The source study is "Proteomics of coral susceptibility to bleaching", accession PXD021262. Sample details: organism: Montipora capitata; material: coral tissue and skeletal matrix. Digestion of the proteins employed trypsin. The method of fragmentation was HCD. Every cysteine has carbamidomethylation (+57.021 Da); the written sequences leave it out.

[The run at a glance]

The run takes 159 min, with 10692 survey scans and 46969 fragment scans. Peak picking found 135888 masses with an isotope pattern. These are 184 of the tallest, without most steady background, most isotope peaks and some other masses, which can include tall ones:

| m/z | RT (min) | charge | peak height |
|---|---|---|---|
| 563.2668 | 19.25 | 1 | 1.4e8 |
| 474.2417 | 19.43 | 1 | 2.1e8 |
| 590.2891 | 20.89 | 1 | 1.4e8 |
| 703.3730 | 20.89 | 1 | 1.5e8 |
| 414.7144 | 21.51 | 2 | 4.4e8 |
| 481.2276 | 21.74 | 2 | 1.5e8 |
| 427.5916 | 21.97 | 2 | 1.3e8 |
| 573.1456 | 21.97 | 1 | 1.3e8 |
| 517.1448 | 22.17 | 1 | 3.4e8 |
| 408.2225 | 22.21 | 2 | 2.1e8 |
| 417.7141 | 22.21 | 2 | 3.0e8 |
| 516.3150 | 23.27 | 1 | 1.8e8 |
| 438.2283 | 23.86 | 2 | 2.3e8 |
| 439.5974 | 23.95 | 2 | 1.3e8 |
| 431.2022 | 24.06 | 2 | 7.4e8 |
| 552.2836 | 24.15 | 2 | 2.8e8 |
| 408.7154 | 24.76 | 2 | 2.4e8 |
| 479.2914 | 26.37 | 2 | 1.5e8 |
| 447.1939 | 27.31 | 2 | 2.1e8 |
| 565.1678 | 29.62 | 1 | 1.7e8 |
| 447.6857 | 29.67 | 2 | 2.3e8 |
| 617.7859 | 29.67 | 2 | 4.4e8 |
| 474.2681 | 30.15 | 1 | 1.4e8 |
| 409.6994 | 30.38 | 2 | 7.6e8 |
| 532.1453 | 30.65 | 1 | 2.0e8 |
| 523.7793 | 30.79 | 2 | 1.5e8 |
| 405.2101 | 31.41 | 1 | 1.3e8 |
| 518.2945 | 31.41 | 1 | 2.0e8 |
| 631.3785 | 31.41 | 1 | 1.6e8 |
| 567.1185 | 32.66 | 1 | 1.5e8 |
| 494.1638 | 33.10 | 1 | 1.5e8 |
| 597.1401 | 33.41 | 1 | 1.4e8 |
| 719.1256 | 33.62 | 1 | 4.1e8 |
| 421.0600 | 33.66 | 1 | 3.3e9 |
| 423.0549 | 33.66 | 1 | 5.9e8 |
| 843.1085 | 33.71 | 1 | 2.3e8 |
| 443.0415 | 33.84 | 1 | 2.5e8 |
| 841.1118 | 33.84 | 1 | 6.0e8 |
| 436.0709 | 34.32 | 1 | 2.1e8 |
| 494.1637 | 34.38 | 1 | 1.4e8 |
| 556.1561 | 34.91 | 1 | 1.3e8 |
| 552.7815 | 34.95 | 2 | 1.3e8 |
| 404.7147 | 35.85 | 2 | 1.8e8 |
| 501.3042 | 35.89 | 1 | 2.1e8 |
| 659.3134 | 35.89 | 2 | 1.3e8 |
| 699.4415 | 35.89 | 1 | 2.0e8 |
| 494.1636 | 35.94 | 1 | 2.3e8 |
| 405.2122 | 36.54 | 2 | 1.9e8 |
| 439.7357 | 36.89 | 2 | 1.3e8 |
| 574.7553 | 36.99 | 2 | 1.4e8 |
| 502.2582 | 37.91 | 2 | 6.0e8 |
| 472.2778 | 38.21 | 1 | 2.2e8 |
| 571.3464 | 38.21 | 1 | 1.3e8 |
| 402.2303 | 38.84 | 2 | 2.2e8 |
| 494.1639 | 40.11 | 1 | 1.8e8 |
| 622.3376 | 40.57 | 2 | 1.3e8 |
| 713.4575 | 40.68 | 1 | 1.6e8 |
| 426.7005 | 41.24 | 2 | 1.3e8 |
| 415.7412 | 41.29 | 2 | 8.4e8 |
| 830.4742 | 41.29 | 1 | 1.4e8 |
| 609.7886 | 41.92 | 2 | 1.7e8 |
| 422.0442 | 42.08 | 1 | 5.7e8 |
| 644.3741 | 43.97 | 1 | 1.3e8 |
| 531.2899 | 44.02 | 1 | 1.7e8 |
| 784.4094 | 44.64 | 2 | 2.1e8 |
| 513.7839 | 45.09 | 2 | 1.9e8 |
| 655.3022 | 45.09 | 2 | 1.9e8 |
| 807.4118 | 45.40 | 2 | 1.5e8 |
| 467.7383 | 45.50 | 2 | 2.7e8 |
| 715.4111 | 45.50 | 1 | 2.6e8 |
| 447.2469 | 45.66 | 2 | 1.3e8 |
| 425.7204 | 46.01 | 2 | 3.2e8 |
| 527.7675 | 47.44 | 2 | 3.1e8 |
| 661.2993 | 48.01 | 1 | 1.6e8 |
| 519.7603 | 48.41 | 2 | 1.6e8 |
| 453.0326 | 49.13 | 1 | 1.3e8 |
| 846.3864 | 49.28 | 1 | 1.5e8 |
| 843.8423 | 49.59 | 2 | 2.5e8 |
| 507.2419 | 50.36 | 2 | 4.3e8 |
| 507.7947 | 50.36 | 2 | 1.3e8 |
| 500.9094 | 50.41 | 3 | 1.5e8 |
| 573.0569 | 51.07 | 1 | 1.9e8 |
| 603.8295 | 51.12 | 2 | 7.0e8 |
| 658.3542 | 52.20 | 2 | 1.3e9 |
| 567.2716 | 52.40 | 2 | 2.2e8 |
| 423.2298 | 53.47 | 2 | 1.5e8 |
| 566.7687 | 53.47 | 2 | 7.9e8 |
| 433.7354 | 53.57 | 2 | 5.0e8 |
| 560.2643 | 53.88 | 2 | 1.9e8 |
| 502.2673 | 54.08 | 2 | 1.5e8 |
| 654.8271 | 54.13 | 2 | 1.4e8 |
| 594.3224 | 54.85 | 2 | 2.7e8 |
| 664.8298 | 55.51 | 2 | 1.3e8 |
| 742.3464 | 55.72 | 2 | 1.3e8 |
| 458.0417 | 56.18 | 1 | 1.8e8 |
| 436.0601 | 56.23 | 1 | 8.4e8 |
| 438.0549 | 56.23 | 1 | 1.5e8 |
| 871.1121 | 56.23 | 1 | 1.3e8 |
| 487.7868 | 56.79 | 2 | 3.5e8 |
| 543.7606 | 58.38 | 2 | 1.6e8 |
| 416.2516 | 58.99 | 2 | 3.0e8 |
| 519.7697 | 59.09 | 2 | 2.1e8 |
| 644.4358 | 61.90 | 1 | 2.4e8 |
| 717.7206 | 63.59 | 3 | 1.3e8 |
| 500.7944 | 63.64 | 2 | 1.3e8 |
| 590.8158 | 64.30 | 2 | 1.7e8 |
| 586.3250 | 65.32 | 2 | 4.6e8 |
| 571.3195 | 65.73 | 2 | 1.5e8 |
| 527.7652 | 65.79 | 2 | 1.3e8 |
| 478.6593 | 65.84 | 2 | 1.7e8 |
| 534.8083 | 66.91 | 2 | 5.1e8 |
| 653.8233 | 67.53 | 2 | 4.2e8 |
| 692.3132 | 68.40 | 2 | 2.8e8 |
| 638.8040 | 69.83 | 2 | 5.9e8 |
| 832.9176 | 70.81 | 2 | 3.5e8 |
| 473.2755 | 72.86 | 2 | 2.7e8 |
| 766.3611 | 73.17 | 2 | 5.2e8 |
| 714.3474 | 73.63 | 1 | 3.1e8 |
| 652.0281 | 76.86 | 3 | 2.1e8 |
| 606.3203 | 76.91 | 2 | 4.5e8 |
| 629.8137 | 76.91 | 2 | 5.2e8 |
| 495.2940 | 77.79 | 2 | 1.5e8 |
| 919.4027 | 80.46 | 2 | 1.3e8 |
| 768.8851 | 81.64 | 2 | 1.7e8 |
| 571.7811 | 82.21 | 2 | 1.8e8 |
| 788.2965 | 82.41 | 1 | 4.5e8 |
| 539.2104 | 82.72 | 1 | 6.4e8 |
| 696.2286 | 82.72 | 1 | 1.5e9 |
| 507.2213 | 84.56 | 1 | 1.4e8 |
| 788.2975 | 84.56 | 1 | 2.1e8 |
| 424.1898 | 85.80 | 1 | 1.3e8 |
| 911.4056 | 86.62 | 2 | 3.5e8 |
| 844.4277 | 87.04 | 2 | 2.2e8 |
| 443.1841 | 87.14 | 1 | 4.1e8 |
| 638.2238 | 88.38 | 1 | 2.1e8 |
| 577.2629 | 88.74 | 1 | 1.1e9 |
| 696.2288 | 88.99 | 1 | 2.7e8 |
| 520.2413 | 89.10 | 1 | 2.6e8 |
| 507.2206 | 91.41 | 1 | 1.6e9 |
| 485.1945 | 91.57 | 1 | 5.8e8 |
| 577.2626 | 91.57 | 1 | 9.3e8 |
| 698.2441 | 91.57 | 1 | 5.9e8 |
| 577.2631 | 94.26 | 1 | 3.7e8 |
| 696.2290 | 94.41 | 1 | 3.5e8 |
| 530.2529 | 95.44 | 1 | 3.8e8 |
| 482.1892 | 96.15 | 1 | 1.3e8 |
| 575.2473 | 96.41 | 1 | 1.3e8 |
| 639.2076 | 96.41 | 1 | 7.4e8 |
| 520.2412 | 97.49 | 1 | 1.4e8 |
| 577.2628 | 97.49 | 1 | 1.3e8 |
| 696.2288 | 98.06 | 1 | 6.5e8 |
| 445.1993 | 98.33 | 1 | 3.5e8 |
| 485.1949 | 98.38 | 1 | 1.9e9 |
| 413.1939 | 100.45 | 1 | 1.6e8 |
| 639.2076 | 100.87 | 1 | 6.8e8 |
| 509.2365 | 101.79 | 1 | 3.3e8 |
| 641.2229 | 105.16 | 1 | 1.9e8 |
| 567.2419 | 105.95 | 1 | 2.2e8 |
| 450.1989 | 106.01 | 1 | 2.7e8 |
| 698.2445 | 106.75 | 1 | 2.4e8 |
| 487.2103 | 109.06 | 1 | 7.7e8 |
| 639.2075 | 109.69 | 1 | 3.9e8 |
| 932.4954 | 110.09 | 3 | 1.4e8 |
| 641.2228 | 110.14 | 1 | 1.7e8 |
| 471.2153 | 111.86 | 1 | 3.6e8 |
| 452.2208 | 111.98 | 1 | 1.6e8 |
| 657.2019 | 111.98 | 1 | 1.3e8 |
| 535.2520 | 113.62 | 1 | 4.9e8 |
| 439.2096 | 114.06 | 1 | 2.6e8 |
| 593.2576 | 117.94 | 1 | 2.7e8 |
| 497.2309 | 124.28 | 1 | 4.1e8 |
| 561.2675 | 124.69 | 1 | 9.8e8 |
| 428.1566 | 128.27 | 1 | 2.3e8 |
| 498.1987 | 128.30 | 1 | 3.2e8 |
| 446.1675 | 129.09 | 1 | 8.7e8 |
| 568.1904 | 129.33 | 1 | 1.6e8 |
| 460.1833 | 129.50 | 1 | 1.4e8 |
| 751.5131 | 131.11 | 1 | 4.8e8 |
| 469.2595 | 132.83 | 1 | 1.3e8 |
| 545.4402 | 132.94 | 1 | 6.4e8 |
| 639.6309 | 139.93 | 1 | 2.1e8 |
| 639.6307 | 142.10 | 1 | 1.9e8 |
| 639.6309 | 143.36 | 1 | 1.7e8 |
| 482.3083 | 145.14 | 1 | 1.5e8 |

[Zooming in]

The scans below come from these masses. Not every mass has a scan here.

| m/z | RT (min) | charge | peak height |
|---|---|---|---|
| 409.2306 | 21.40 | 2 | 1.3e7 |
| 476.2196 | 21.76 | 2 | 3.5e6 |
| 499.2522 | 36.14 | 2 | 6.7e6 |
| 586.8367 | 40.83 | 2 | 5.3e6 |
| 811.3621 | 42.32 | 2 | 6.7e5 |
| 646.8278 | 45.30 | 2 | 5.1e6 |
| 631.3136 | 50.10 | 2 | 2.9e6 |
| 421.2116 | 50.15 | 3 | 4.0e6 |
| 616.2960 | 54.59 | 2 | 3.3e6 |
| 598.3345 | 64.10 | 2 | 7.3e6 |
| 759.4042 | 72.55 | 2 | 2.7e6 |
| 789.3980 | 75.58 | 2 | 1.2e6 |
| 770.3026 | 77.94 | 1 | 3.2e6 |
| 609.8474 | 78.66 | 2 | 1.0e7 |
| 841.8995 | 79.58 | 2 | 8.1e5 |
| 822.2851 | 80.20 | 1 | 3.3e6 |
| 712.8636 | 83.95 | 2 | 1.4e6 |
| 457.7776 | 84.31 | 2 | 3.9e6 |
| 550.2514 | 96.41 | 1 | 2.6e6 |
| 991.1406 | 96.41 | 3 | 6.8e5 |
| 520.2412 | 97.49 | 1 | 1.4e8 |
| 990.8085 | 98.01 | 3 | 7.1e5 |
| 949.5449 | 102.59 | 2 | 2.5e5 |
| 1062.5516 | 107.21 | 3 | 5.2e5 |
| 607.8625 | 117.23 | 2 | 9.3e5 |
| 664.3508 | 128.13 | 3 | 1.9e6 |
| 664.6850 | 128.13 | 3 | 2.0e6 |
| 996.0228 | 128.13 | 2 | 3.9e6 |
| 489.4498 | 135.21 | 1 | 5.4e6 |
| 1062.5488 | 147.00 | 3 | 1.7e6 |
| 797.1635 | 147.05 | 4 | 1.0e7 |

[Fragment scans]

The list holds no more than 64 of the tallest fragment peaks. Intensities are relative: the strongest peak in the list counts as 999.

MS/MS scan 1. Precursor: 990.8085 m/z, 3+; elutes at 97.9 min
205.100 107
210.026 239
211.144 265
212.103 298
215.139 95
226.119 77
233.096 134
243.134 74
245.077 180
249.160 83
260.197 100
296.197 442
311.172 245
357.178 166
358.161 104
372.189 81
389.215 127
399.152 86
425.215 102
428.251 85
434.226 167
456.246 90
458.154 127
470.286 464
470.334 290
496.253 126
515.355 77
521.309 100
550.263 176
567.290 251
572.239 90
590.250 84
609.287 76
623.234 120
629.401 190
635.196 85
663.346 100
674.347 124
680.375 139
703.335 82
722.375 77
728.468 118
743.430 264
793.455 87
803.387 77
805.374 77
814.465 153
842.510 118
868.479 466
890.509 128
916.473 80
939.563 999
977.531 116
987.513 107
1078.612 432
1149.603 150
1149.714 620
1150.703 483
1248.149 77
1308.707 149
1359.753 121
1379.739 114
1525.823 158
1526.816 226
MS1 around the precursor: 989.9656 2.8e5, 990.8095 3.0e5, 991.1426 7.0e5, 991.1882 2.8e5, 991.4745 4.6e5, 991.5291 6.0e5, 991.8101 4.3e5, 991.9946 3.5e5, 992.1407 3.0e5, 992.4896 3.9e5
Assigned peaks: [(260.197, "y2"), (515.355, "y5"), (629.401, "y6"), (728.468, "y7"), (842.510, "y8"), (939.563, "y9"), (470.286, "y9^2"), (233.096, "b2"), (590.250, "b5"), (703.335, "b6"), (572.239, "b5-H2O"), (205.100, "a2"), (311.172, "internal PNV"), (358.161, "internal LED"), (425.215, "internal PNVN"), (496.253, "internal PNVNA"), (521.309, "internal PLPNV"), (567.290, "internal PNVNAA")]
Interpretation: TMLEDLGM(ox)DEDDDEPVPLPNVNAAILK - good

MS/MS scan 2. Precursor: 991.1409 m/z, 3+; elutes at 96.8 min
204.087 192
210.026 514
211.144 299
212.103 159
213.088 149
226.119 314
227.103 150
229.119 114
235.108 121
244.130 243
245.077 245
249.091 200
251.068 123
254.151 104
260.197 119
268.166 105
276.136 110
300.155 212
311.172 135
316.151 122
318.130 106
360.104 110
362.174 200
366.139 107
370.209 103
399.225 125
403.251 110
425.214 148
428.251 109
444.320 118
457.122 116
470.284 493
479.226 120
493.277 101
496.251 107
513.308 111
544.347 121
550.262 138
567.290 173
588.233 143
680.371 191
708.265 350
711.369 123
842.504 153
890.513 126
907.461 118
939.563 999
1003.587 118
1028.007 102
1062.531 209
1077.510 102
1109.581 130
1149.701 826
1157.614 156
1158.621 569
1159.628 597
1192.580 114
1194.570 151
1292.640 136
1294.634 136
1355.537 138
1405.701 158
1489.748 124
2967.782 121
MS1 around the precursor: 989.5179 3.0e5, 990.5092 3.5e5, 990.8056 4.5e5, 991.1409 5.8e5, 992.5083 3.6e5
Assigned peaks: [(260.197, "y2"), (444.320, "y4"), (842.504, "y8"), (939.563, "y9"), (470.284, "y9^2"), (1149.701, "y11"), (249.091, "b2"), (362.174, "b3"), (588.233, "b5-H2O"), (311.172, "internal PNV"), (360.104, "internal DED"), (370.209, "internal NAAI"), (425.214, "internal PNVN"), (496.251, "internal PNVNA"), (567.290, "internal PNVNAA")]
Interpretation: TM(ox)LEDLGMDEDDDEPVPLPNVNAAILK selected as M+1 - good

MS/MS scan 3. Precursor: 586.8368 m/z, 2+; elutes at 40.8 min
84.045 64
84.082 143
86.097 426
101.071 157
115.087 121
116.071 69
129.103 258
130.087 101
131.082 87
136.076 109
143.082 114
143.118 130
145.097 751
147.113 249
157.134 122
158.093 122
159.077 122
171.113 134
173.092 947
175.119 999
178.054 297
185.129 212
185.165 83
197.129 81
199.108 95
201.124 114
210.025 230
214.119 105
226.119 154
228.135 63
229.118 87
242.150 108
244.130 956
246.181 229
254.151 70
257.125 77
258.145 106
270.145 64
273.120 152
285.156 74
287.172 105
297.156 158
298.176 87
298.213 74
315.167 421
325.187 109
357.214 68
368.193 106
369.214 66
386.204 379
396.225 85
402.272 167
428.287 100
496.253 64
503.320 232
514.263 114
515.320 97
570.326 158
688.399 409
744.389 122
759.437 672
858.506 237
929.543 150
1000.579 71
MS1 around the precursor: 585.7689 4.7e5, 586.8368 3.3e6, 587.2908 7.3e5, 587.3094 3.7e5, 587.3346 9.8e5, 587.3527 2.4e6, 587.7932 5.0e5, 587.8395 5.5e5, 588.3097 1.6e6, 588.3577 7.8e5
Assigned peaks: [(147.113, "y1"), (503.320, "y5"), (688.399, "y7"), (759.437, "y8"), (858.506, "y9"), (929.543, "y10"), (1000.579, "y11"), (173.092, "b2"), (244.130, "b3"), (315.167, "b4"), (129.103, "y1-H2O"), (130.087, "y1-NH3"), (226.119, "b3-H2O"), (297.156, "b4-H2O"), (396.225, "b5-H2O"), (145.097, "a2"), (287.172, "a4"), (115.087, "internal AA-CO"), (143.082, "internal AA"), (143.118, "internal AV-CO"), (171.113, "internal AV"), (214.119, "internal AAA"), (228.135, "internal VAG"), (242.150, "internal AAV"), (257.125, "internal AGQ"), (273.120, "internal GQS"), (357.214, "internal SGVI"), (84.045, "immonium Q-NH3"), (84.082, "immonium K-NH3"), (86.097, "immonium L/I"), (101.071, "immonium Q")]
Interpretation: TAAAVAGQSGVIK - firm

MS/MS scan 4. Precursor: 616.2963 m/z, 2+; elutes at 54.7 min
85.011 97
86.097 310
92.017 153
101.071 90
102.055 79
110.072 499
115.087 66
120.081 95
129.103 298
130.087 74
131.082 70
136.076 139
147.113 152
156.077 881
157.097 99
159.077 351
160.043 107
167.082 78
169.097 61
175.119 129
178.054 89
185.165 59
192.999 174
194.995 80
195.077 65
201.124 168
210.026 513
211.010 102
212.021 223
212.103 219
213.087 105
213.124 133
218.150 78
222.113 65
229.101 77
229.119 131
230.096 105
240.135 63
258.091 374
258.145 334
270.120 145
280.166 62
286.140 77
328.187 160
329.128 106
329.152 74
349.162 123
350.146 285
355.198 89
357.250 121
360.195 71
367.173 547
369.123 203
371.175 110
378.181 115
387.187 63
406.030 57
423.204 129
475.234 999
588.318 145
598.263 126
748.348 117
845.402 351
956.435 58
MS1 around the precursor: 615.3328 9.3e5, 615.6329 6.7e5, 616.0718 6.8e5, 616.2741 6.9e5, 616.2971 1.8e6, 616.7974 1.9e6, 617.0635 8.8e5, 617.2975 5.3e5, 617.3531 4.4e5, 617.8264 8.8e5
Assigned peaks: [(147.113, "y1"), (218.150, "y2"), (378.181, "y3"), (475.234, "y4"), (588.318, "y5"), (748.348, "y6"), (845.402, "y7"), (423.204, "y7^2"), (159.077, "b2"), (258.145, "b3"), (387.187, "b4"), (129.103, "y1-H2O"), (130.087, "y1-NH3"), (201.124, "y2-NH3"), (956.435, "y8-H2O"), (240.135, "b3-H2O"), (131.082, "a2"), (286.140, "internal GVE"), (329.128, "internal PCA"), (371.175, "internal PCI"), (86.097, "immonium L/I"), (102.055, "immonium E")]
Interpretation: TGVEPCIPCAK - firm

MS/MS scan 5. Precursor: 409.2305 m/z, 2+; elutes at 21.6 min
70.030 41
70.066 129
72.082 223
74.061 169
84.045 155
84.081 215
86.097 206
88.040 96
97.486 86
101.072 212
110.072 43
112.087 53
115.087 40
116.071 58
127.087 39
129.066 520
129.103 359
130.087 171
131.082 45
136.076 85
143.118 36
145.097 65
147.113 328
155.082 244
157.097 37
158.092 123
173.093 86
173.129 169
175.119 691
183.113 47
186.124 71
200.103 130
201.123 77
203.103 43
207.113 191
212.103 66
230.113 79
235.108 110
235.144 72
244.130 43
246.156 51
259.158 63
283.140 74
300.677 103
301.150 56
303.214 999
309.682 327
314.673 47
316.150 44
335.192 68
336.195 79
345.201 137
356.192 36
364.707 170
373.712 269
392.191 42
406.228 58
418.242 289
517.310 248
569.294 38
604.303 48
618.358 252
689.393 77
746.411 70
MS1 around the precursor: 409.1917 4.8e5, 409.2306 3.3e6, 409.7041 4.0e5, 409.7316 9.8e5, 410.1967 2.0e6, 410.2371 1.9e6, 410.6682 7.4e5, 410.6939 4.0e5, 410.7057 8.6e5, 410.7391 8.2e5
Assigned peaks: [(175.119, "y1"), (303.214, "y2"), (418.242, "y3"), (517.310, "y4"), (259.158, "y4^2"), (618.358, "y5"), (309.682, "y5^2"), (689.393, "y6"), (345.201, "y6^2"), (746.411, "y7"), (373.712, "y7^2"), (129.066, "b2"), (200.103, "b3"), (301.150, "b4"), (158.092, "y1-NH3"), (300.677, "y5-H2O^2"), (336.195, "y6-H2O^2"), (364.707, "y7-H2O^2"), (283.140, "b4-H2O"), (101.072, "a2"), (145.097, "internal AT-CO"), (155.082, "internal AT-H2O"), (173.093, "internal AT"), (173.129, "internal TV-CO"), (183.113, "internal TV-H2O"), (201.123, "internal TV"), (212.103, "internal GAT-H2O"), (230.113, "internal GAT"), (244.130, "internal DK"), (316.150, "internal TVD"), (72.082, "immonium V"), (74.061, "immonium T"), (84.081, "immonium K-NH3"), (88.040, "immonium D"), (112.087, "immonium R-NH3")]
Interpretation: AGATVDKR - firm

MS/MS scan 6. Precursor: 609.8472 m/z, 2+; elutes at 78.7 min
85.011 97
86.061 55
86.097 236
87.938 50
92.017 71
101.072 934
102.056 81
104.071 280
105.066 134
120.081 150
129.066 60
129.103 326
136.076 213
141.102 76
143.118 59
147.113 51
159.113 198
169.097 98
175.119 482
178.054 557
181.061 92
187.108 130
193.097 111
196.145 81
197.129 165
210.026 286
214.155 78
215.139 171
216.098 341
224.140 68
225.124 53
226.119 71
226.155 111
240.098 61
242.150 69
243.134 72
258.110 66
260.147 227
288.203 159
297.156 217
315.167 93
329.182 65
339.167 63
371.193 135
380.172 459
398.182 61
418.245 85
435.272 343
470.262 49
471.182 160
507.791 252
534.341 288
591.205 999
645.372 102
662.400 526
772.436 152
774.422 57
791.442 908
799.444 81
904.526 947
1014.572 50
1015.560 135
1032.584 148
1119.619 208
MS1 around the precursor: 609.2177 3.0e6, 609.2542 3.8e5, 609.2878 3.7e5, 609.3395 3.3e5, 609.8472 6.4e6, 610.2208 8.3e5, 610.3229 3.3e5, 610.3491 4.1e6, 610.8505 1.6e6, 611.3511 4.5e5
Assigned peaks: [(175.119, "y1"), (288.203, "y2"), (435.272, "y3"), (534.341, "y4"), (662.400, "y5"), (791.442, "y6"), (904.526, "y7"), (1032.584, "y8"), (1119.619, "y9"), (187.108, "b2"), (315.167, "b3"), (418.245, "y3-NH3"), (645.372, "y5-NH3"), (774.422, "y6-NH3"), (1014.572, "y8-H2O"), (1015.560, "y8-NH3"), (507.791, "y8-H2O^2"), (169.097, "b2-H2O"), (297.156, "b3-H2O"), (159.113, "a2"), (214.155, "internal QL-CO"), (215.139, "internal LE-CO"), (216.098, "internal SQ"), (225.124, "internal LE-H2O"), (240.098, "internal EQ-H2O"), (242.150, "internal QL"), (243.134, "internal LE"), (258.110, "internal EQ"), (329.182, "internal SQL"), (371.193, "internal QLE"), (470.262, "internal LEQV"), (86.097, "immonium L/I"), (101.072, "immonium Q"), (102.056, "immonium E"), (120.081, "immonium F")]
Interpretation: VSQLEQVFIR - firm

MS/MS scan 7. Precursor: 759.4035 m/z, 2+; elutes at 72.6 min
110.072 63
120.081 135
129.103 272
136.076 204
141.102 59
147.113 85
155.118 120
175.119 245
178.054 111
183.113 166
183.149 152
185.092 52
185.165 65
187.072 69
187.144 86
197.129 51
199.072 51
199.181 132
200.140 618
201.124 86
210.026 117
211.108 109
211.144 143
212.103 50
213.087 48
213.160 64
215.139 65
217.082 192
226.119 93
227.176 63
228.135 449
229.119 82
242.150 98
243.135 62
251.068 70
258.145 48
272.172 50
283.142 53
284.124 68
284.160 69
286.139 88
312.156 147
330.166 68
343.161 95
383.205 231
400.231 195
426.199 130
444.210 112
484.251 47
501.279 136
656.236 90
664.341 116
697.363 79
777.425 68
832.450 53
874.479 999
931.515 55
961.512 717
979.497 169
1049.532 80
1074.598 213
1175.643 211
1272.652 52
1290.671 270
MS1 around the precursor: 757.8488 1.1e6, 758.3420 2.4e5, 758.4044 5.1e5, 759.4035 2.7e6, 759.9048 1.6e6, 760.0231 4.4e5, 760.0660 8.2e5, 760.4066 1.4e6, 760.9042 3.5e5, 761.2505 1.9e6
Assigned peaks: [(175.119, "y1"), (400.231, "y3"), (501.279, "y4"), (664.341, "y5"), (777.425, "y6"), (874.479, "y7"), (961.512, "y8"), (1074.598, "y9"), (1175.643, "y10"), (1290.671, "y11"), (228.135, "b2"), (343.161, "b3"), (444.210, "b4"), (383.205, "y3-NH3"), (484.251, "y4-NH3"), (1272.652, "y11-H2O"), (211.108, "b2-NH3"), (426.199, "b4-H2O"), (200.140, "a2"), (183.113, "internal LS-H2O"), (183.149, "internal PI-CO"), (185.092, "internal SP"), (187.144, "internal TL-CO"), (197.129, "internal TL-H2O"), (199.072, "internal DT-H2O"), (201.124, "internal LS"), (211.144, "internal PI"), (215.139, "internal TL"), (217.082, "internal DT"), (226.119, "internal PQ"), (229.119, "internal LD"), (312.156, "internal LDT-H2O"), (330.166, "internal LDT"), (136.076, "immonium Y")]
Interpretation: NLDTLSPIYTPQR - firm

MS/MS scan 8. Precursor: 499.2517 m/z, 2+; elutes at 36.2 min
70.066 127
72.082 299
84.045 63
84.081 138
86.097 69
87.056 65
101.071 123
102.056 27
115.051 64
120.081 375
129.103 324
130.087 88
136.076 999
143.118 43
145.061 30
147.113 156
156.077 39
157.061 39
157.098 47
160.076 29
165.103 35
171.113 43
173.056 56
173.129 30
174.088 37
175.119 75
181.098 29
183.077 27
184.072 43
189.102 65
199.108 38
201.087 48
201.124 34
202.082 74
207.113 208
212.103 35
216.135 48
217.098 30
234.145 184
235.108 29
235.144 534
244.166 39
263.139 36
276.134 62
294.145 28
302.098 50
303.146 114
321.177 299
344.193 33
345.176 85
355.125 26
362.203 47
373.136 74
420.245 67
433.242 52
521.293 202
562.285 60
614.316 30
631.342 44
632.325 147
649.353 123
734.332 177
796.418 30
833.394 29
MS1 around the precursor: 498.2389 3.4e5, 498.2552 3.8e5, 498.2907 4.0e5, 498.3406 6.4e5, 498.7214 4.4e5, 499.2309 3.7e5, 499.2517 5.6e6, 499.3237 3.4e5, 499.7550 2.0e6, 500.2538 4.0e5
Assigned peaks: [(147.113, "y1"), (234.145, "y2"), (321.177, "y3"), (420.245, "y4"), (521.293, "y5"), (649.353, "y6"), (796.418, "y7"), (115.051, "b2"), (202.082, "b3"), (129.103, "y1-H2O"), (130.087, "y1-NH3"), (216.135, "y2-H2O"), (631.342, "y6-H2O"), (632.325, "y6-NH3"), (184.072, "b3-H2O"), (87.056, "a2"), (174.088, "a3"), (72.082, "immonium V"), (84.045, "immonium Q-NH3"), (84.081, "immonium K-NH3"), (101.071, "immonium Q"), (120.081, "immonium F")]
Interpretation: GGSFQTVSSK - firm

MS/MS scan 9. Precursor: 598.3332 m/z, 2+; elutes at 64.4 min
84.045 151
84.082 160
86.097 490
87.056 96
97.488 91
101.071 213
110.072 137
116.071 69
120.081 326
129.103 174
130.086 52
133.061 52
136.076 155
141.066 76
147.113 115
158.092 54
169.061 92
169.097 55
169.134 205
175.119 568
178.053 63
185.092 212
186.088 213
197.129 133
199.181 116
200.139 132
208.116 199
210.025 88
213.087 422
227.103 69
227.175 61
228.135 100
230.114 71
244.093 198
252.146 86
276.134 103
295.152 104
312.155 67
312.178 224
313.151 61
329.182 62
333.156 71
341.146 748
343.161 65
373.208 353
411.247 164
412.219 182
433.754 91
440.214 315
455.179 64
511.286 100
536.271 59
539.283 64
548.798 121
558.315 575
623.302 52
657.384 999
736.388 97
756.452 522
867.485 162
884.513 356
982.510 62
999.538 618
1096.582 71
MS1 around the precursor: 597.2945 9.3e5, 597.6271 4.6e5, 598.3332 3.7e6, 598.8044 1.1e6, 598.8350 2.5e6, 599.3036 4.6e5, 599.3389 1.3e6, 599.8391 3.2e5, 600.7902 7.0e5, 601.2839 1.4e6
Assigned peaks: [(175.119, "y1"), (312.178, "y2"), (411.247, "y3"), (558.315, "y4"), (657.384, "y5"), (756.452, "y6"), (884.513, "y7"), (999.538, "y8"), (1096.582, "y9"), (548.798, "y9^2"), (197.129, "b2"), (312.155, "b3"), (440.214, "b4"), (539.283, "b5"), (158.092, "y1-NH3"), (295.152, "y2-NH3"), (867.485, "y7-NH3"), (982.510, "y8-NH3"), (169.134, "a2"), (412.219, "a4"), (511.286, "a5"), (185.092, "internal PD-CO"), (200.139, "internal QV-CO"), (213.087, "internal PD"), (228.135, "internal QV"), (244.093, "internal DQ"), (341.146, "internal PDQ"), (343.161, "internal DQV"), (84.045, "immonium Q-NH3"), (101.071, "immonium Q"), (110.072, "immonium H"), (120.081, "immonium F")]
Interpretation: VPDQVVFVHR - firm

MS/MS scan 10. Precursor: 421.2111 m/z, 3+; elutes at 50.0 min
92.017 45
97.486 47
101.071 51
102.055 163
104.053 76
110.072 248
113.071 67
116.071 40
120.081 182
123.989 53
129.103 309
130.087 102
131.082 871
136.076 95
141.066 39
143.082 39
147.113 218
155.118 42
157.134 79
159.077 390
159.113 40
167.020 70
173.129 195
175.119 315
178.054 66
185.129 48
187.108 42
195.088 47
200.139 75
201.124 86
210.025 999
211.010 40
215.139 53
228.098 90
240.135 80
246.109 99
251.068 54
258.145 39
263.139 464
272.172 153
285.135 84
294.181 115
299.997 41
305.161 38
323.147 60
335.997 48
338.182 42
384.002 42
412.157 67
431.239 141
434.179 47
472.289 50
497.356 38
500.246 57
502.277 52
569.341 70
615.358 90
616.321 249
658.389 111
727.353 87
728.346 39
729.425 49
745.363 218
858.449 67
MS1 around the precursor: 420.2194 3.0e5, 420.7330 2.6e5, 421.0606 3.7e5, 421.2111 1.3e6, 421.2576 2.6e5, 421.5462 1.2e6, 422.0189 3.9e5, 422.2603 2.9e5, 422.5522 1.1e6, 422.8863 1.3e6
Assigned peaks: [(147.113, "y1"), (294.181, "y2"), (431.239, "y3"), (616.321, "y5"), (745.363, "y6"), (858.449, "y7"), (159.077, "b2"), (129.103, "y1-H2O"), (130.087, "y1-NH3"), (727.353, "y6-H2O"), (141.066, "b2-H2O"), (131.082, "a2"), (228.098, "internal TGS-H2O"), (240.135, "internal GSL-H2O"), (246.109, "internal TGS"), (258.145, "internal GSL"), (323.147, "internal GQH"), (101.071, "immonium Q"), (102.055, "immonium E"), (110.072, "immonium H"), (120.081, "immonium F")]
Interpretation: SATGSLEGQHFK - firm

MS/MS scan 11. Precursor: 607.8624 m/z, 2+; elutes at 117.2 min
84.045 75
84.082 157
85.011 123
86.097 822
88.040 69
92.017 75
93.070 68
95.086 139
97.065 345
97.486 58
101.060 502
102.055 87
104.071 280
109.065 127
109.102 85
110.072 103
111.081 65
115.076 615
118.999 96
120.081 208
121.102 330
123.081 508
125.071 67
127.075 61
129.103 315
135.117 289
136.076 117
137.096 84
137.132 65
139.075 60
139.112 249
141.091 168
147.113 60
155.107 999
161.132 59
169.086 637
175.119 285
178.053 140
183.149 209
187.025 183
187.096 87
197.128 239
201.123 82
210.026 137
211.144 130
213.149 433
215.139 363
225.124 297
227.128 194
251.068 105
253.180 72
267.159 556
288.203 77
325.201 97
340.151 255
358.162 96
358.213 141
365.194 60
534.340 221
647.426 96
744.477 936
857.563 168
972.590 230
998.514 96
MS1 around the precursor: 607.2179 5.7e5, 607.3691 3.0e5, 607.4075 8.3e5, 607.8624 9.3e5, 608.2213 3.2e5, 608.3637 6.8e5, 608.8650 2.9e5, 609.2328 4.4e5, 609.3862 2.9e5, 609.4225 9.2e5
Assigned peaks: [(175.119, "y1"), (288.203, "y2"), (534.340, "y4"), (647.426, "y5"), (744.477, "y6"), (857.563, "y7"), (972.590, "y8"), (358.162, "b3"), (225.124, "b2-H2O"), (340.151, "b3-H2O"), (102.055, "a1"), (215.139, "a2"), (358.213, "internal PIF"), (84.045, "immonium E-H2O"), (86.097, "immonium L/I"), (88.040, "immonium D"), (120.081, "immonium F")]
Interpretation: ELDLPIFVLR - firm

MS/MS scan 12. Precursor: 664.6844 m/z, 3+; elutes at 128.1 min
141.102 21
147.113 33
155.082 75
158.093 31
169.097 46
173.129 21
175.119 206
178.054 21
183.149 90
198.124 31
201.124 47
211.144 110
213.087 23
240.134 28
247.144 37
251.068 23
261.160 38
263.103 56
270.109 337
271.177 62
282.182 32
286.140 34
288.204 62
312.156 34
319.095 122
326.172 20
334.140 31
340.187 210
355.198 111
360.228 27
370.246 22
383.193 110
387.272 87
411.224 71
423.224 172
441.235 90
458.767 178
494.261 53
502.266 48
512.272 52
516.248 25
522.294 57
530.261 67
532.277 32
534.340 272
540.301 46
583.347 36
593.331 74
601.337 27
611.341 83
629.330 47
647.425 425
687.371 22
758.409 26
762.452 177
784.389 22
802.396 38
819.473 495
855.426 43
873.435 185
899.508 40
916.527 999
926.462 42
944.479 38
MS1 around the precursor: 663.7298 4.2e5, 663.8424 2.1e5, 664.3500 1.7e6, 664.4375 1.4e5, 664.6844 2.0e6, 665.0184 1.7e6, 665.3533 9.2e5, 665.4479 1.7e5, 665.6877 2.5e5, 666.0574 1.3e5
Assigned peaks: [(175.119, "y1"), (288.204, "y2"), (387.272, "y3"), (534.340, "y4"), (647.425, "y5"), (762.452, "y6"), (819.473, "y7"), (916.527, "y8"), (458.767, "y8^2"), (855.426, "y15^2"), (169.097, "b2"), (282.182, "b3"), (411.224, "b4"), (512.272, "b5"), (611.341, "b6"), (758.409, "b7"), (873.435, "b8"), (944.479, "b9"), (158.093, "y1-NH3"), (271.177, "y2-NH3"), (370.246, "y3-NH3"), (899.508, "y8-NH3"), (494.261, "b5-H2O"), (593.331, "b6-H2O"), (926.462, "b9-H2O"), (141.102, "a2"), (583.347, "a6"), (155.082, "internal PG"), (173.129, "internal TV-CO"), (183.149, "internal PL-CO"), (201.124, "internal TV"), (211.144, "internal PL"), (247.144, "internal VF"), (261.160, "internal IF"), (263.103, "internal FD"), (270.109, "internal PGD"), (286.140, "internal GDI"), (334.140, "internal FDA"), (340.187, "internal PLE"), (360.228, "internal IFV"), (383.193, "internal PGDI"), (441.235, "internal PLET"), (530.261, "internal PGDIF"), (540.301, "internal PLETV"), (629.330, "internal PGDIFV"), (687.371, "internal PLETVF")]
Interpretation: APLETVFDAMPGDIFVLR selected as M+1 - good

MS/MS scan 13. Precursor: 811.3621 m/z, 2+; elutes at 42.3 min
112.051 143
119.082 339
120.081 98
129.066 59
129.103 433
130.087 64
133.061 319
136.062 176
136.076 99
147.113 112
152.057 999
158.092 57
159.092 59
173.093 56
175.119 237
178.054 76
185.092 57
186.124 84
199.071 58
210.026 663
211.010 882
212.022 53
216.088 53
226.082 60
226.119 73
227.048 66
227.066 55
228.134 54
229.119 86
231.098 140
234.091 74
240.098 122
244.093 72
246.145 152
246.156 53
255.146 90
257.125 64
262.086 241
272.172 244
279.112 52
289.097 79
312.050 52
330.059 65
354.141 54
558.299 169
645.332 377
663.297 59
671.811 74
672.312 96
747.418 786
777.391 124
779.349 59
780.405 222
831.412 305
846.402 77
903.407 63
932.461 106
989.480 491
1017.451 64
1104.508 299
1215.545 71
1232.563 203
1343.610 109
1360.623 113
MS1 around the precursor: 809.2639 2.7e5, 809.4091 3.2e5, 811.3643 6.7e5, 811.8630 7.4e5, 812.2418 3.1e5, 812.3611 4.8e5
Assigned peaks: [(175.119, "y1"), (272.172, "y2"), (558.299, "y5"), (645.332, "y6"), (831.412, "y7"), (932.461, "y8"), (989.480, "y9"), (1104.508, "y10"), (1232.563, "y11"), (1360.623, "y12"), (262.086, "b2"), (158.092, "y1-NH3"), (255.146, "y2-NH3"), (1215.545, "y11-NH3"), (1343.610, "y12-NH3"), (671.811, "y12-H2O^2"), (234.091, "a2"), (159.092, "immonium W"), (672.312, "y12-H2O^2+i")]
Interpretation: TCQQDGTWSGTQPR - good

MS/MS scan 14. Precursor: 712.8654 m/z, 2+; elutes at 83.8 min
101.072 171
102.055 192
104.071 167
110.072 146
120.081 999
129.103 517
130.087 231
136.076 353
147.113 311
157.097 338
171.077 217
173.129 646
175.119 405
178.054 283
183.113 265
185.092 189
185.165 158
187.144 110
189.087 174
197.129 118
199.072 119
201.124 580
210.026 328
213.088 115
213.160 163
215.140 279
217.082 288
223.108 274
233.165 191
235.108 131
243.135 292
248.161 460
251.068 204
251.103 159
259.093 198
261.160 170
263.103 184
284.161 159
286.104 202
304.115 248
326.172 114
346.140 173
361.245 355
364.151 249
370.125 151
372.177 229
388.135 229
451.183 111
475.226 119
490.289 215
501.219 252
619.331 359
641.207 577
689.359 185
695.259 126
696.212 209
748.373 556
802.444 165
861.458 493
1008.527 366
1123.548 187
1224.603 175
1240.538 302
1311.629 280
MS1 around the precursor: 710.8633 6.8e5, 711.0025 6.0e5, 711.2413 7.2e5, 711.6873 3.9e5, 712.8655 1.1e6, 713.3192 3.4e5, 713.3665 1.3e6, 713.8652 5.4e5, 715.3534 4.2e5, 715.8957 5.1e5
Assigned peaks: [(147.113, "y1"), (248.161, "y2"), (361.245, "y3"), (490.289, "y4"), (619.331, "y5"), (748.373, "y6"), (861.458, "y7"), (1008.527, "y8"), (1123.548, "y9"), (1224.603, "y10"), (1311.629, "y11"), (201.124, "b2"), (129.103, "y1-H2O"), (130.087, "y1-NH3"), (183.113, "b2-H2O"), (284.161, "b3-H2O"), (173.129, "a2"), (286.104, "internal STD-H2O"), (304.115, "internal STD"), (346.140, "internal TDF-H2O"), (364.151, "internal TDF"), (370.125, "internal EEE-H2O"), (372.177, "internal LEE"), (388.135, "internal EEE"), (451.183, "internal STDF"), (501.219, "internal LEEE"), (102.055, "immonium E"), (120.081, "immonium F")]
Interpretation: ISTDFLEEEITK - firm

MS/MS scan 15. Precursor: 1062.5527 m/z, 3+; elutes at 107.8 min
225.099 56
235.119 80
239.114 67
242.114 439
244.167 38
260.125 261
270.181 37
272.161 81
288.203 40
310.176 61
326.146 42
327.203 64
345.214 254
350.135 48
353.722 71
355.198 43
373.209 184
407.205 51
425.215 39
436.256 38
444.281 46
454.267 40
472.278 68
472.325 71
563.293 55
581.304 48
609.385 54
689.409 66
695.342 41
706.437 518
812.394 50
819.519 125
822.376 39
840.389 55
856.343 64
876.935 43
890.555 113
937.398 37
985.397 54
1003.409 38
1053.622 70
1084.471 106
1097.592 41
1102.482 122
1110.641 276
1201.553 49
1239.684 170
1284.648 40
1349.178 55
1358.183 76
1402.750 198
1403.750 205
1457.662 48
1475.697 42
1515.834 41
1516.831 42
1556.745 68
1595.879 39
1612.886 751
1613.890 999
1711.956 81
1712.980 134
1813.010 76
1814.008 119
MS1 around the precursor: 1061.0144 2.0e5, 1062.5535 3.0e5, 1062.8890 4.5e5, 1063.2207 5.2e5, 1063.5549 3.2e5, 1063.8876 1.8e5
Assigned peaks: [(288.203, "y2"), (472.325, "y4"), (609.385, "y5"), (706.437, "y6"), (353.722, "y6^2"), (819.519, "y7"), (890.555, "y8"), (1053.622, "y9"), (1110.641, "y10"), (1239.684, "y11"), (1402.750, "y12"), (1515.834, "y13"), (1612.886, "y14"), (1711.956, "y15"), (1813.010, "y16"), (260.125, "b3"), (373.209, "b4"), (472.278, "b5"), (689.409, "y6-NH3"), (1349.178, "y25-NH3^2"), (242.114, "b3-H2O"), (355.198, "b4-H2O"), (454.267, "b5-H2O"), (345.214, "a4"), (444.281, "a5"), (225.099, "internal SH"), (235.119, "internal PH"), (239.114, "internal HT"), (270.181, "internal GIV"), (272.161, "internal TGI"), (326.146, "internal SHT"), (350.135, "internal FDS"), (425.215, "internal VSHT"), (1403.750, "y12+i"), (1516.831, "y13+i"), (1613.890, "y14+i"), (1814.008, "y16+i")]
Interpretation: TTGIVFDSGDGVSHTVPIYEGYALPHAILR - firm

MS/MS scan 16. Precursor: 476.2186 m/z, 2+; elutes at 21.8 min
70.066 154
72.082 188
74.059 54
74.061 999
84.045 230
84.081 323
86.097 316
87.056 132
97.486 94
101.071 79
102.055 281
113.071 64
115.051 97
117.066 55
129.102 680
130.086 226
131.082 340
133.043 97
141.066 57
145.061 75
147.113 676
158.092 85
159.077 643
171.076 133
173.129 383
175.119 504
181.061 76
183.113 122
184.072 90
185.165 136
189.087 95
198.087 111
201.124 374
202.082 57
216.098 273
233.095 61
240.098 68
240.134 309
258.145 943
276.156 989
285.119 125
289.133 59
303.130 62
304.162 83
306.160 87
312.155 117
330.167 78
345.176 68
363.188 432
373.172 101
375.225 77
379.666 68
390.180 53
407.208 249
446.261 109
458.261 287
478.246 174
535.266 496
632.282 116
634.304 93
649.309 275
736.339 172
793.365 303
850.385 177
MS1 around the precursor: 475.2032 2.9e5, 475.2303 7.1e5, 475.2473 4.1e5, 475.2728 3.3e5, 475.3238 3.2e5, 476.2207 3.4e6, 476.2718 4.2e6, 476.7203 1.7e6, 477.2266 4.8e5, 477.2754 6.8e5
Assigned peaks: [(175.119, "y1"), (306.160, "y2"), (407.208, "y3"), (478.246, "y4"), (535.266, "y5"), (649.309, "y6"), (736.339, "y7"), (793.365, "y8"), (850.385, "y9"), (159.077, "b2"), (216.098, "b3"), (303.130, "b4"), (158.092, "y1-NH3"), (289.133, "y2-NH3"), (390.180, "y3-NH3"), (632.282, "y6-NH3"), (141.066, "b2-H2O"), (198.087, "b3-H2O"), (285.119, "b4-H2O"), (74.061, "a1"), (131.082, "a2"), (184.072, "internal GGS-H2O"), (202.082, "internal GGS"), (87.056, "immonium N")]
Interpretation: TGGSNGATMR - firm

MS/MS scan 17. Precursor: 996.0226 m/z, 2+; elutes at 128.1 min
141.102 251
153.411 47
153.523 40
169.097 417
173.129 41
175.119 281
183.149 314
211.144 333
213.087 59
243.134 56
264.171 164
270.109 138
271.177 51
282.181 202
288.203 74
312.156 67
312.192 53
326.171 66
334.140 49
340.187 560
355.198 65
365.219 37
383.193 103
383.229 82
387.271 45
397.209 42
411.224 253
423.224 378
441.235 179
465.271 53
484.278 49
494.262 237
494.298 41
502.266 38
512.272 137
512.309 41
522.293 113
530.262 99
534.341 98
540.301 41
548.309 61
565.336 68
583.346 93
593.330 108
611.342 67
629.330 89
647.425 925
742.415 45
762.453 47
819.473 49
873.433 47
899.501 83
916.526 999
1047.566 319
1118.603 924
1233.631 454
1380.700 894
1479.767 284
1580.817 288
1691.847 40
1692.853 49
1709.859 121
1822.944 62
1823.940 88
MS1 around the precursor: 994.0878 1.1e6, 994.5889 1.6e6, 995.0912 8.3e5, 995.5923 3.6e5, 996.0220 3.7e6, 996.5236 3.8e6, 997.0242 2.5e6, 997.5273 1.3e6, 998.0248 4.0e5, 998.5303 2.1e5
Assigned peaks: [(175.119, "y1"), (288.203, "y2"), (387.271, "y3"), (534.341, "y4"), (647.425, "y5"), (762.453, "y6"), (819.473, "y7"), (916.526, "y8"), (1047.566, "y9"), (1118.603, "y10"), (1233.631, "y11"), (1380.700, "y12"), (1479.767, "y13"), (1580.817, "y14"), (1709.859, "y15"), (1822.944, "y16"), (169.097, "b2"), (282.181, "b3"), (411.224, "b4"), (512.272, "b5"), (611.342, "b6"), (873.433, "b8"), (271.177, "y2-NH3"), (899.501, "y8-NH3"), (1691.847, "y15-H2O"), (264.171, "b3-H2O"), (494.262, "b5-H2O"), (593.330, "b6-H2O"), (141.102, "a2"), (383.229, "a4"), (484.278, "a5"), (583.346, "a6"), (183.149, "internal PL-CO"), (211.144, "internal PL"), (243.134, "internal LE"), (270.109, "internal PGD"), (334.140, "internal FDA"), (340.187, "internal PLE"), (383.193, "internal PGDI"), (441.235, "internal PLET"), (530.262, "internal PGDIF"), (540.301, "internal PLETV"), (629.330, "internal PGDIFV"), (1692.853, "y15-H2O+i"), (1823.940, "y16+i")]
Interpretation: APLETVFDAMPGDIFVLR - firm

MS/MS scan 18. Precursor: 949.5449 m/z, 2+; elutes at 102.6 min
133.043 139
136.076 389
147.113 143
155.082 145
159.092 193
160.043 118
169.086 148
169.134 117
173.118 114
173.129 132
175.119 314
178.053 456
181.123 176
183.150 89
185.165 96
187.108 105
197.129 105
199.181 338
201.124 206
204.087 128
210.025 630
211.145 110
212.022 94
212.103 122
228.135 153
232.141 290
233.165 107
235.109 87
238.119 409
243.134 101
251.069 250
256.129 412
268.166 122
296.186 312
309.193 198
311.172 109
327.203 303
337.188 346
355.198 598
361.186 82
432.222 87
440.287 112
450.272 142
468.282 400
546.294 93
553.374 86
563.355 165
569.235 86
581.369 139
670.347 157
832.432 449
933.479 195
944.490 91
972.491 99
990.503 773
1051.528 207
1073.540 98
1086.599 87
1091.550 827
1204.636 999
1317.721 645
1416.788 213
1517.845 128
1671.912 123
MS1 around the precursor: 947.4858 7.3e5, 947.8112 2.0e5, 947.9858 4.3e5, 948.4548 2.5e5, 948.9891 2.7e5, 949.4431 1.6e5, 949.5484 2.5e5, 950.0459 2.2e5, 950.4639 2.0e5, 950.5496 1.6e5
Assigned peaks: [(175.119, "y1"), (232.141, "y2"), (361.186, "y3"), (432.222, "y4"), (832.432, "y8"), (933.479, "y9"), (990.503, "y10"), (1091.550, "y11"), (1204.636, "y12"), (1317.721, "y13"), (1416.788, "y14"), (1517.845, "y15"), (1671.912, "y17"), (581.369, "b6"), (972.491, "y10-H2O"), (1073.540, "y11-H2O"), (563.355, "b6-H2O"), (199.181, "a2"), (553.374, "a6"), (155.082, "internal PG"), (173.129, "internal TV-CO"), (183.150, "internal LP-CO"), (201.124, "internal TV"), (211.145, "internal LP"), (228.135, "internal GVA"), (238.119, "internal PGT-H2O"), (256.129, "internal PGT"), (268.166, "internal LPG"), (355.198, "internal PGTV"), (468.282, "internal PGTVI")]
Interpretation: LLPGTVILTGTPFGVAEGR - firm

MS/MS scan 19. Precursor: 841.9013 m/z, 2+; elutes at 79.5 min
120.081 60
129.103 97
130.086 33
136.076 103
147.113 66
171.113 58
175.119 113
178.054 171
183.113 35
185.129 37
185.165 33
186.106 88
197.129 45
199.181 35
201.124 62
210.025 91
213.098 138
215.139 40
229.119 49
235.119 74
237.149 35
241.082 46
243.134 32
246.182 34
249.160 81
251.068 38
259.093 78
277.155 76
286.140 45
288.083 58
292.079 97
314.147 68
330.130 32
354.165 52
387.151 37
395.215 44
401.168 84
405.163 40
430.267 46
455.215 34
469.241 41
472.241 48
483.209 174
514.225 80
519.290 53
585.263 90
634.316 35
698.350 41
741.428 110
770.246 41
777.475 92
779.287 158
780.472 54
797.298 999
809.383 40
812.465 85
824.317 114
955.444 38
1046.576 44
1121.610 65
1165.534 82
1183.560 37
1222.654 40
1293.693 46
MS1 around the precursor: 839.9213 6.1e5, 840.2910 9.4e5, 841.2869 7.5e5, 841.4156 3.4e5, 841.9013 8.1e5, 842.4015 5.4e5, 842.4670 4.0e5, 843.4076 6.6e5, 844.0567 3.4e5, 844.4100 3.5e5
Assigned peaks: [(213.098, "y2"), (314.147, "y3"), (514.225, "y5"), (585.263, "y6"), (698.350, "y7"), (955.444, "y9"), (1183.560, "y11"), (171.113, "b2"), (286.140, "b3"), (401.168, "b4"), (809.383, "y8-NH3")]
Interpretation: LGDDVDLEQIAAETHG - firm

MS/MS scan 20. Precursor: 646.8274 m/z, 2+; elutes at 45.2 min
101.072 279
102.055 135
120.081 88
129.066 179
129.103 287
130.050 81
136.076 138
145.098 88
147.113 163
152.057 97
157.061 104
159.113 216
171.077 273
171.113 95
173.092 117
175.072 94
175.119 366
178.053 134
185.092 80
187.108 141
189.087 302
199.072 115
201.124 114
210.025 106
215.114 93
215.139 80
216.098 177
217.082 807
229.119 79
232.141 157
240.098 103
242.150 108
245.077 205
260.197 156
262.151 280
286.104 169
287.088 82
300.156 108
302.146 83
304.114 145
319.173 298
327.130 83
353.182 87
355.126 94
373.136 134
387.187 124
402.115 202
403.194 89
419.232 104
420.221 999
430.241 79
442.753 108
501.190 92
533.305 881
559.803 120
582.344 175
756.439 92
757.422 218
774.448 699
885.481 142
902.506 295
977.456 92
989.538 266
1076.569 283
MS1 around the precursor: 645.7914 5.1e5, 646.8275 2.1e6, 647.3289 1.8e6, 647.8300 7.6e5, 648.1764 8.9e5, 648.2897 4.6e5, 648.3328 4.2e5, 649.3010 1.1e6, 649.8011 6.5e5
Assigned peaks: [(175.119, "y1"), (232.141, "y2"), (319.173, "y3"), (420.221, "y4"), (533.305, "y5"), (774.448, "y7"), (902.506, "y8"), (989.538, "y9"), (1076.569, "y10"), (217.082, "b2"), (304.114, "b3"), (215.114, "y2-NH3"), (302.146, "y3-NH3"), (403.194, "y4-NH3"), (756.439, "y7-H2O"), (757.422, "y7-NH3"), (885.481, "y8-NH3"), (442.753, "y8-H2O^2"), (199.072, "b2-H2O"), (286.104, "b3-H2O"), (373.136, "b4-H2O"), (501.190, "b5-H2O"), (189.087, "a2"), (157.061, "internal SS-H2O"), (175.072, "internal SS"), (215.139, "internal IT"), (216.098, "internal SQ"), (242.150, "internal QL"), (101.072, "immonium Q")]
Interpretation: TDSSQQLITSGR - firm

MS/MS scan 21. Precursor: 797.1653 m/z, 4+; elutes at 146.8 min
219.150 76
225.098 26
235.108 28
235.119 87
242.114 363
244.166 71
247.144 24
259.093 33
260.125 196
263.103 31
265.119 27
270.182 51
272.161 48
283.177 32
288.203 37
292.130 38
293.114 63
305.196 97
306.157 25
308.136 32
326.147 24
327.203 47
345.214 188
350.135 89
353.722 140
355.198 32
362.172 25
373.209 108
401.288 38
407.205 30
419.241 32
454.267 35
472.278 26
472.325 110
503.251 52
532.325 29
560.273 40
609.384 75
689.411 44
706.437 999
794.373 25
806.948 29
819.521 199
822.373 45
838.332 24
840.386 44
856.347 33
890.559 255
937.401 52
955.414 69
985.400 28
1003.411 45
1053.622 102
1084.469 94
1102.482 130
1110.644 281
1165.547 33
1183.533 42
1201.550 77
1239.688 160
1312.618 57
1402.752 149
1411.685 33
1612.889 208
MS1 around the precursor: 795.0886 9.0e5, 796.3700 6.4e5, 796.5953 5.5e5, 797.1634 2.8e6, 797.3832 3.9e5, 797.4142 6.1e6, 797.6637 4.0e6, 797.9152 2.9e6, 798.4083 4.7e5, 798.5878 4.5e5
Same neutral mass as scan 15, in a different charge state, but 39 min later. Shared peaks include scan 15's y6^2, y7, y8, y9, y10, y11, y12 and y14.
Assigned peaks: [(288.203, "y2"), (401.288, "y3"), (472.325, "y4"), (609.384, "y5"), (305.196, "y5^2"), (706.437, "y6"), (353.722, "y6^2"), (819.521, "y7"), (890.559, "y8"), (1053.622, "y9"), (1110.644, "y10"), (1239.688, "y11"), (1402.752, "y12"), (1612.889, "y14"), (806.948, "y14^2"), (260.125, "b3"), (373.209, "b4"), (472.278, "b5"), (689.411, "y6-NH3"), (242.114, "b3-H2O"), (355.198, "b4-H2O"), (454.267, "b5-H2O"), (345.214, "a4"), (219.150, "internal VF-CO"), (225.098, "internal SH"), (235.108, "internal YA"), (235.119, "internal PH"), (247.144, "internal VF"), (263.103, "internal FD"), (265.119, "internal YE-CO"), (270.182, "internal GIV"), (272.161, "internal TGI"), (292.130, "internal GYA"), (293.114, "internal YE"), (306.157, "internal PHA"), (308.136, "internal SHT-H2O"), (326.147, "internal SHT"), (350.135, "internal FDS"), (362.172, "internal VFD"), (419.241, "internal ALPH"), (503.251, "internal PIYE"), (532.325, "internal PHAIL"), (560.273, "internal PIYEG")]
Interpretation: TTGIVFDSGDGVSHTVPIYEGYALPHAILR - firm

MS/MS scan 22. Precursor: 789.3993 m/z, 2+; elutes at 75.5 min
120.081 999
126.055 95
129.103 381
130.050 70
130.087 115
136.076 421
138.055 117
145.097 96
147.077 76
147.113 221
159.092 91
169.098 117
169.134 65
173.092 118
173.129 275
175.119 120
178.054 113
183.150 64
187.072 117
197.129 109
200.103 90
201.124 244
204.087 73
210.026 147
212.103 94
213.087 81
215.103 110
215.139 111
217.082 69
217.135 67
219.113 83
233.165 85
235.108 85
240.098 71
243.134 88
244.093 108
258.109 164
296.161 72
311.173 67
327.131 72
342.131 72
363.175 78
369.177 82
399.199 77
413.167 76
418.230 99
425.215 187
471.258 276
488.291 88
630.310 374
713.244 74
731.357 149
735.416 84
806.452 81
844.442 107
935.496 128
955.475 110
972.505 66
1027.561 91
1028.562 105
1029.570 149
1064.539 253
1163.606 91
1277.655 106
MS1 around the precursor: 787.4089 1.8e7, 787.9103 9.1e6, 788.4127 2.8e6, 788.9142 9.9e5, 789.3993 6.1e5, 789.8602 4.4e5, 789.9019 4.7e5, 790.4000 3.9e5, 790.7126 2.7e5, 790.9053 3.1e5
Assigned peaks: [(175.119, "y1"), (735.416, "y6"), (806.452, "y7"), (935.496, "y8"), (1064.539, "y9"), (1163.606, "y10"), (1277.655, "y11"), (173.092, "b2"), (145.097, "a2"), (120.081, "immonium F")]
Interpretation: TAQNVEEAFIQTAR - firm

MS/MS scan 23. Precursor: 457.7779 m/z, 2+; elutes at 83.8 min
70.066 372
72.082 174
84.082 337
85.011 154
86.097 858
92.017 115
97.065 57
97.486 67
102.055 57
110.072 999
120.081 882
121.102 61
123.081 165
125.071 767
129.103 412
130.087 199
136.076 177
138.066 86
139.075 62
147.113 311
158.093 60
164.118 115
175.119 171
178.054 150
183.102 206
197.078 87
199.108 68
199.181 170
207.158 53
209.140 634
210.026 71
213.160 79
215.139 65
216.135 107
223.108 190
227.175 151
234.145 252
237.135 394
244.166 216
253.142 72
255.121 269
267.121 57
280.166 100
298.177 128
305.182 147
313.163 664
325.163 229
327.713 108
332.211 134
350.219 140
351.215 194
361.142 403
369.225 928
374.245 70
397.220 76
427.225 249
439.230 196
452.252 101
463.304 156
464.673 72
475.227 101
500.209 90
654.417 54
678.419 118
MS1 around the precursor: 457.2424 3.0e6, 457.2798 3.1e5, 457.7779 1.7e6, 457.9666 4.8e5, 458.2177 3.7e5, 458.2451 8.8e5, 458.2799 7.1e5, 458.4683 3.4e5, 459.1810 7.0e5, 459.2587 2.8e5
Assigned peaks: [(147.113, "y1"), (234.145, "y2"), (305.182, "y3"), (452.252, "y4"), (678.419, "y6"), (237.135, "b2"), (350.219, "b3"), (463.304, "b4"), (129.103, "y1-H2O"), (130.087, "y1-NH3"), (216.135, "y2-H2O"), (332.211, "b3-H2O"), (209.140, "a2"), (374.245, "internal LLF"), (72.082, "immonium V"), (84.082, "immonium K-NH3"), (86.097, "immonium L/I"), (110.072, "immonium H"), (120.081, "immonium F")]
Interpretation: HVLLFASK - firm

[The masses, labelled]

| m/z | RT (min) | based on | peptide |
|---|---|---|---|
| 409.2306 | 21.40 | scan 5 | AGATVDKR |
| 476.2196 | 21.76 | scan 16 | TGGSNGATMR |
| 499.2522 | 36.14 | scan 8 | GGSFQTVSSK |
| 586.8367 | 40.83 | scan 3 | TAAAVAGQSGVIK |
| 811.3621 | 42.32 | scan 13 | TCQQDGTWSGTQPR |
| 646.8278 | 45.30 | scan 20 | TDSSQQLITSGR |
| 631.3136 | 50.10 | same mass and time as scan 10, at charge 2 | SATGSLEGQHFK |
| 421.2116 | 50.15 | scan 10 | SATGSLEGQHFK |
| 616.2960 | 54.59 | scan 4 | TGVEPCIPCAK |
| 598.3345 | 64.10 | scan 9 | VPDQVVFVHR |
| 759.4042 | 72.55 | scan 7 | NLDTLSPIYTPQR |
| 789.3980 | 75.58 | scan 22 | TAQNVEEAFIQTAR |
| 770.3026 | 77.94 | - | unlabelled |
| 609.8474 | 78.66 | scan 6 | VSQLEQVFIR |
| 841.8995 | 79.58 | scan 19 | LGDDVDLEQIAAETHG |
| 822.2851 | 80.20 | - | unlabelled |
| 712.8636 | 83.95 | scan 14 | ISTDFLEEEITK |
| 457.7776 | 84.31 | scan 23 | HVLLFASK |
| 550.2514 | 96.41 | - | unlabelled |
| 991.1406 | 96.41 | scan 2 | TM(ox)LEDLGMDEDDDEPVPLPNVNAAILK selected as M+1 |
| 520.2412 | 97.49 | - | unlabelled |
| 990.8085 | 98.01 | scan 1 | TMLEDLGM(ox)DEDDDEPVPLPNVNAAILK |
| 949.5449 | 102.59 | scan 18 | LLPGTVILTGTPFGVAEGR |
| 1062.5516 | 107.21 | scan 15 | TTGIVFDSGDGVSHTVPIYEGYALPHAILR |
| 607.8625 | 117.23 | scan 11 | ELDLPIFVLR |
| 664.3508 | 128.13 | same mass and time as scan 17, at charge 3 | APLETVFDAMPGDIFVLR |
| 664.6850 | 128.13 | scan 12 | APLETVFDAMPGDIFVLR selected as M+1 |
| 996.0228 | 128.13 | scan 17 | APLETVFDAMPGDIFVLR |
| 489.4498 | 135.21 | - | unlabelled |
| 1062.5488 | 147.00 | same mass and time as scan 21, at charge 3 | TTGIVFDSGDGVSHTVPIYEGYALPHAILR |
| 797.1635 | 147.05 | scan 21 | TTGIVFDSGDGVSHTVPIYEGYALPHAILR |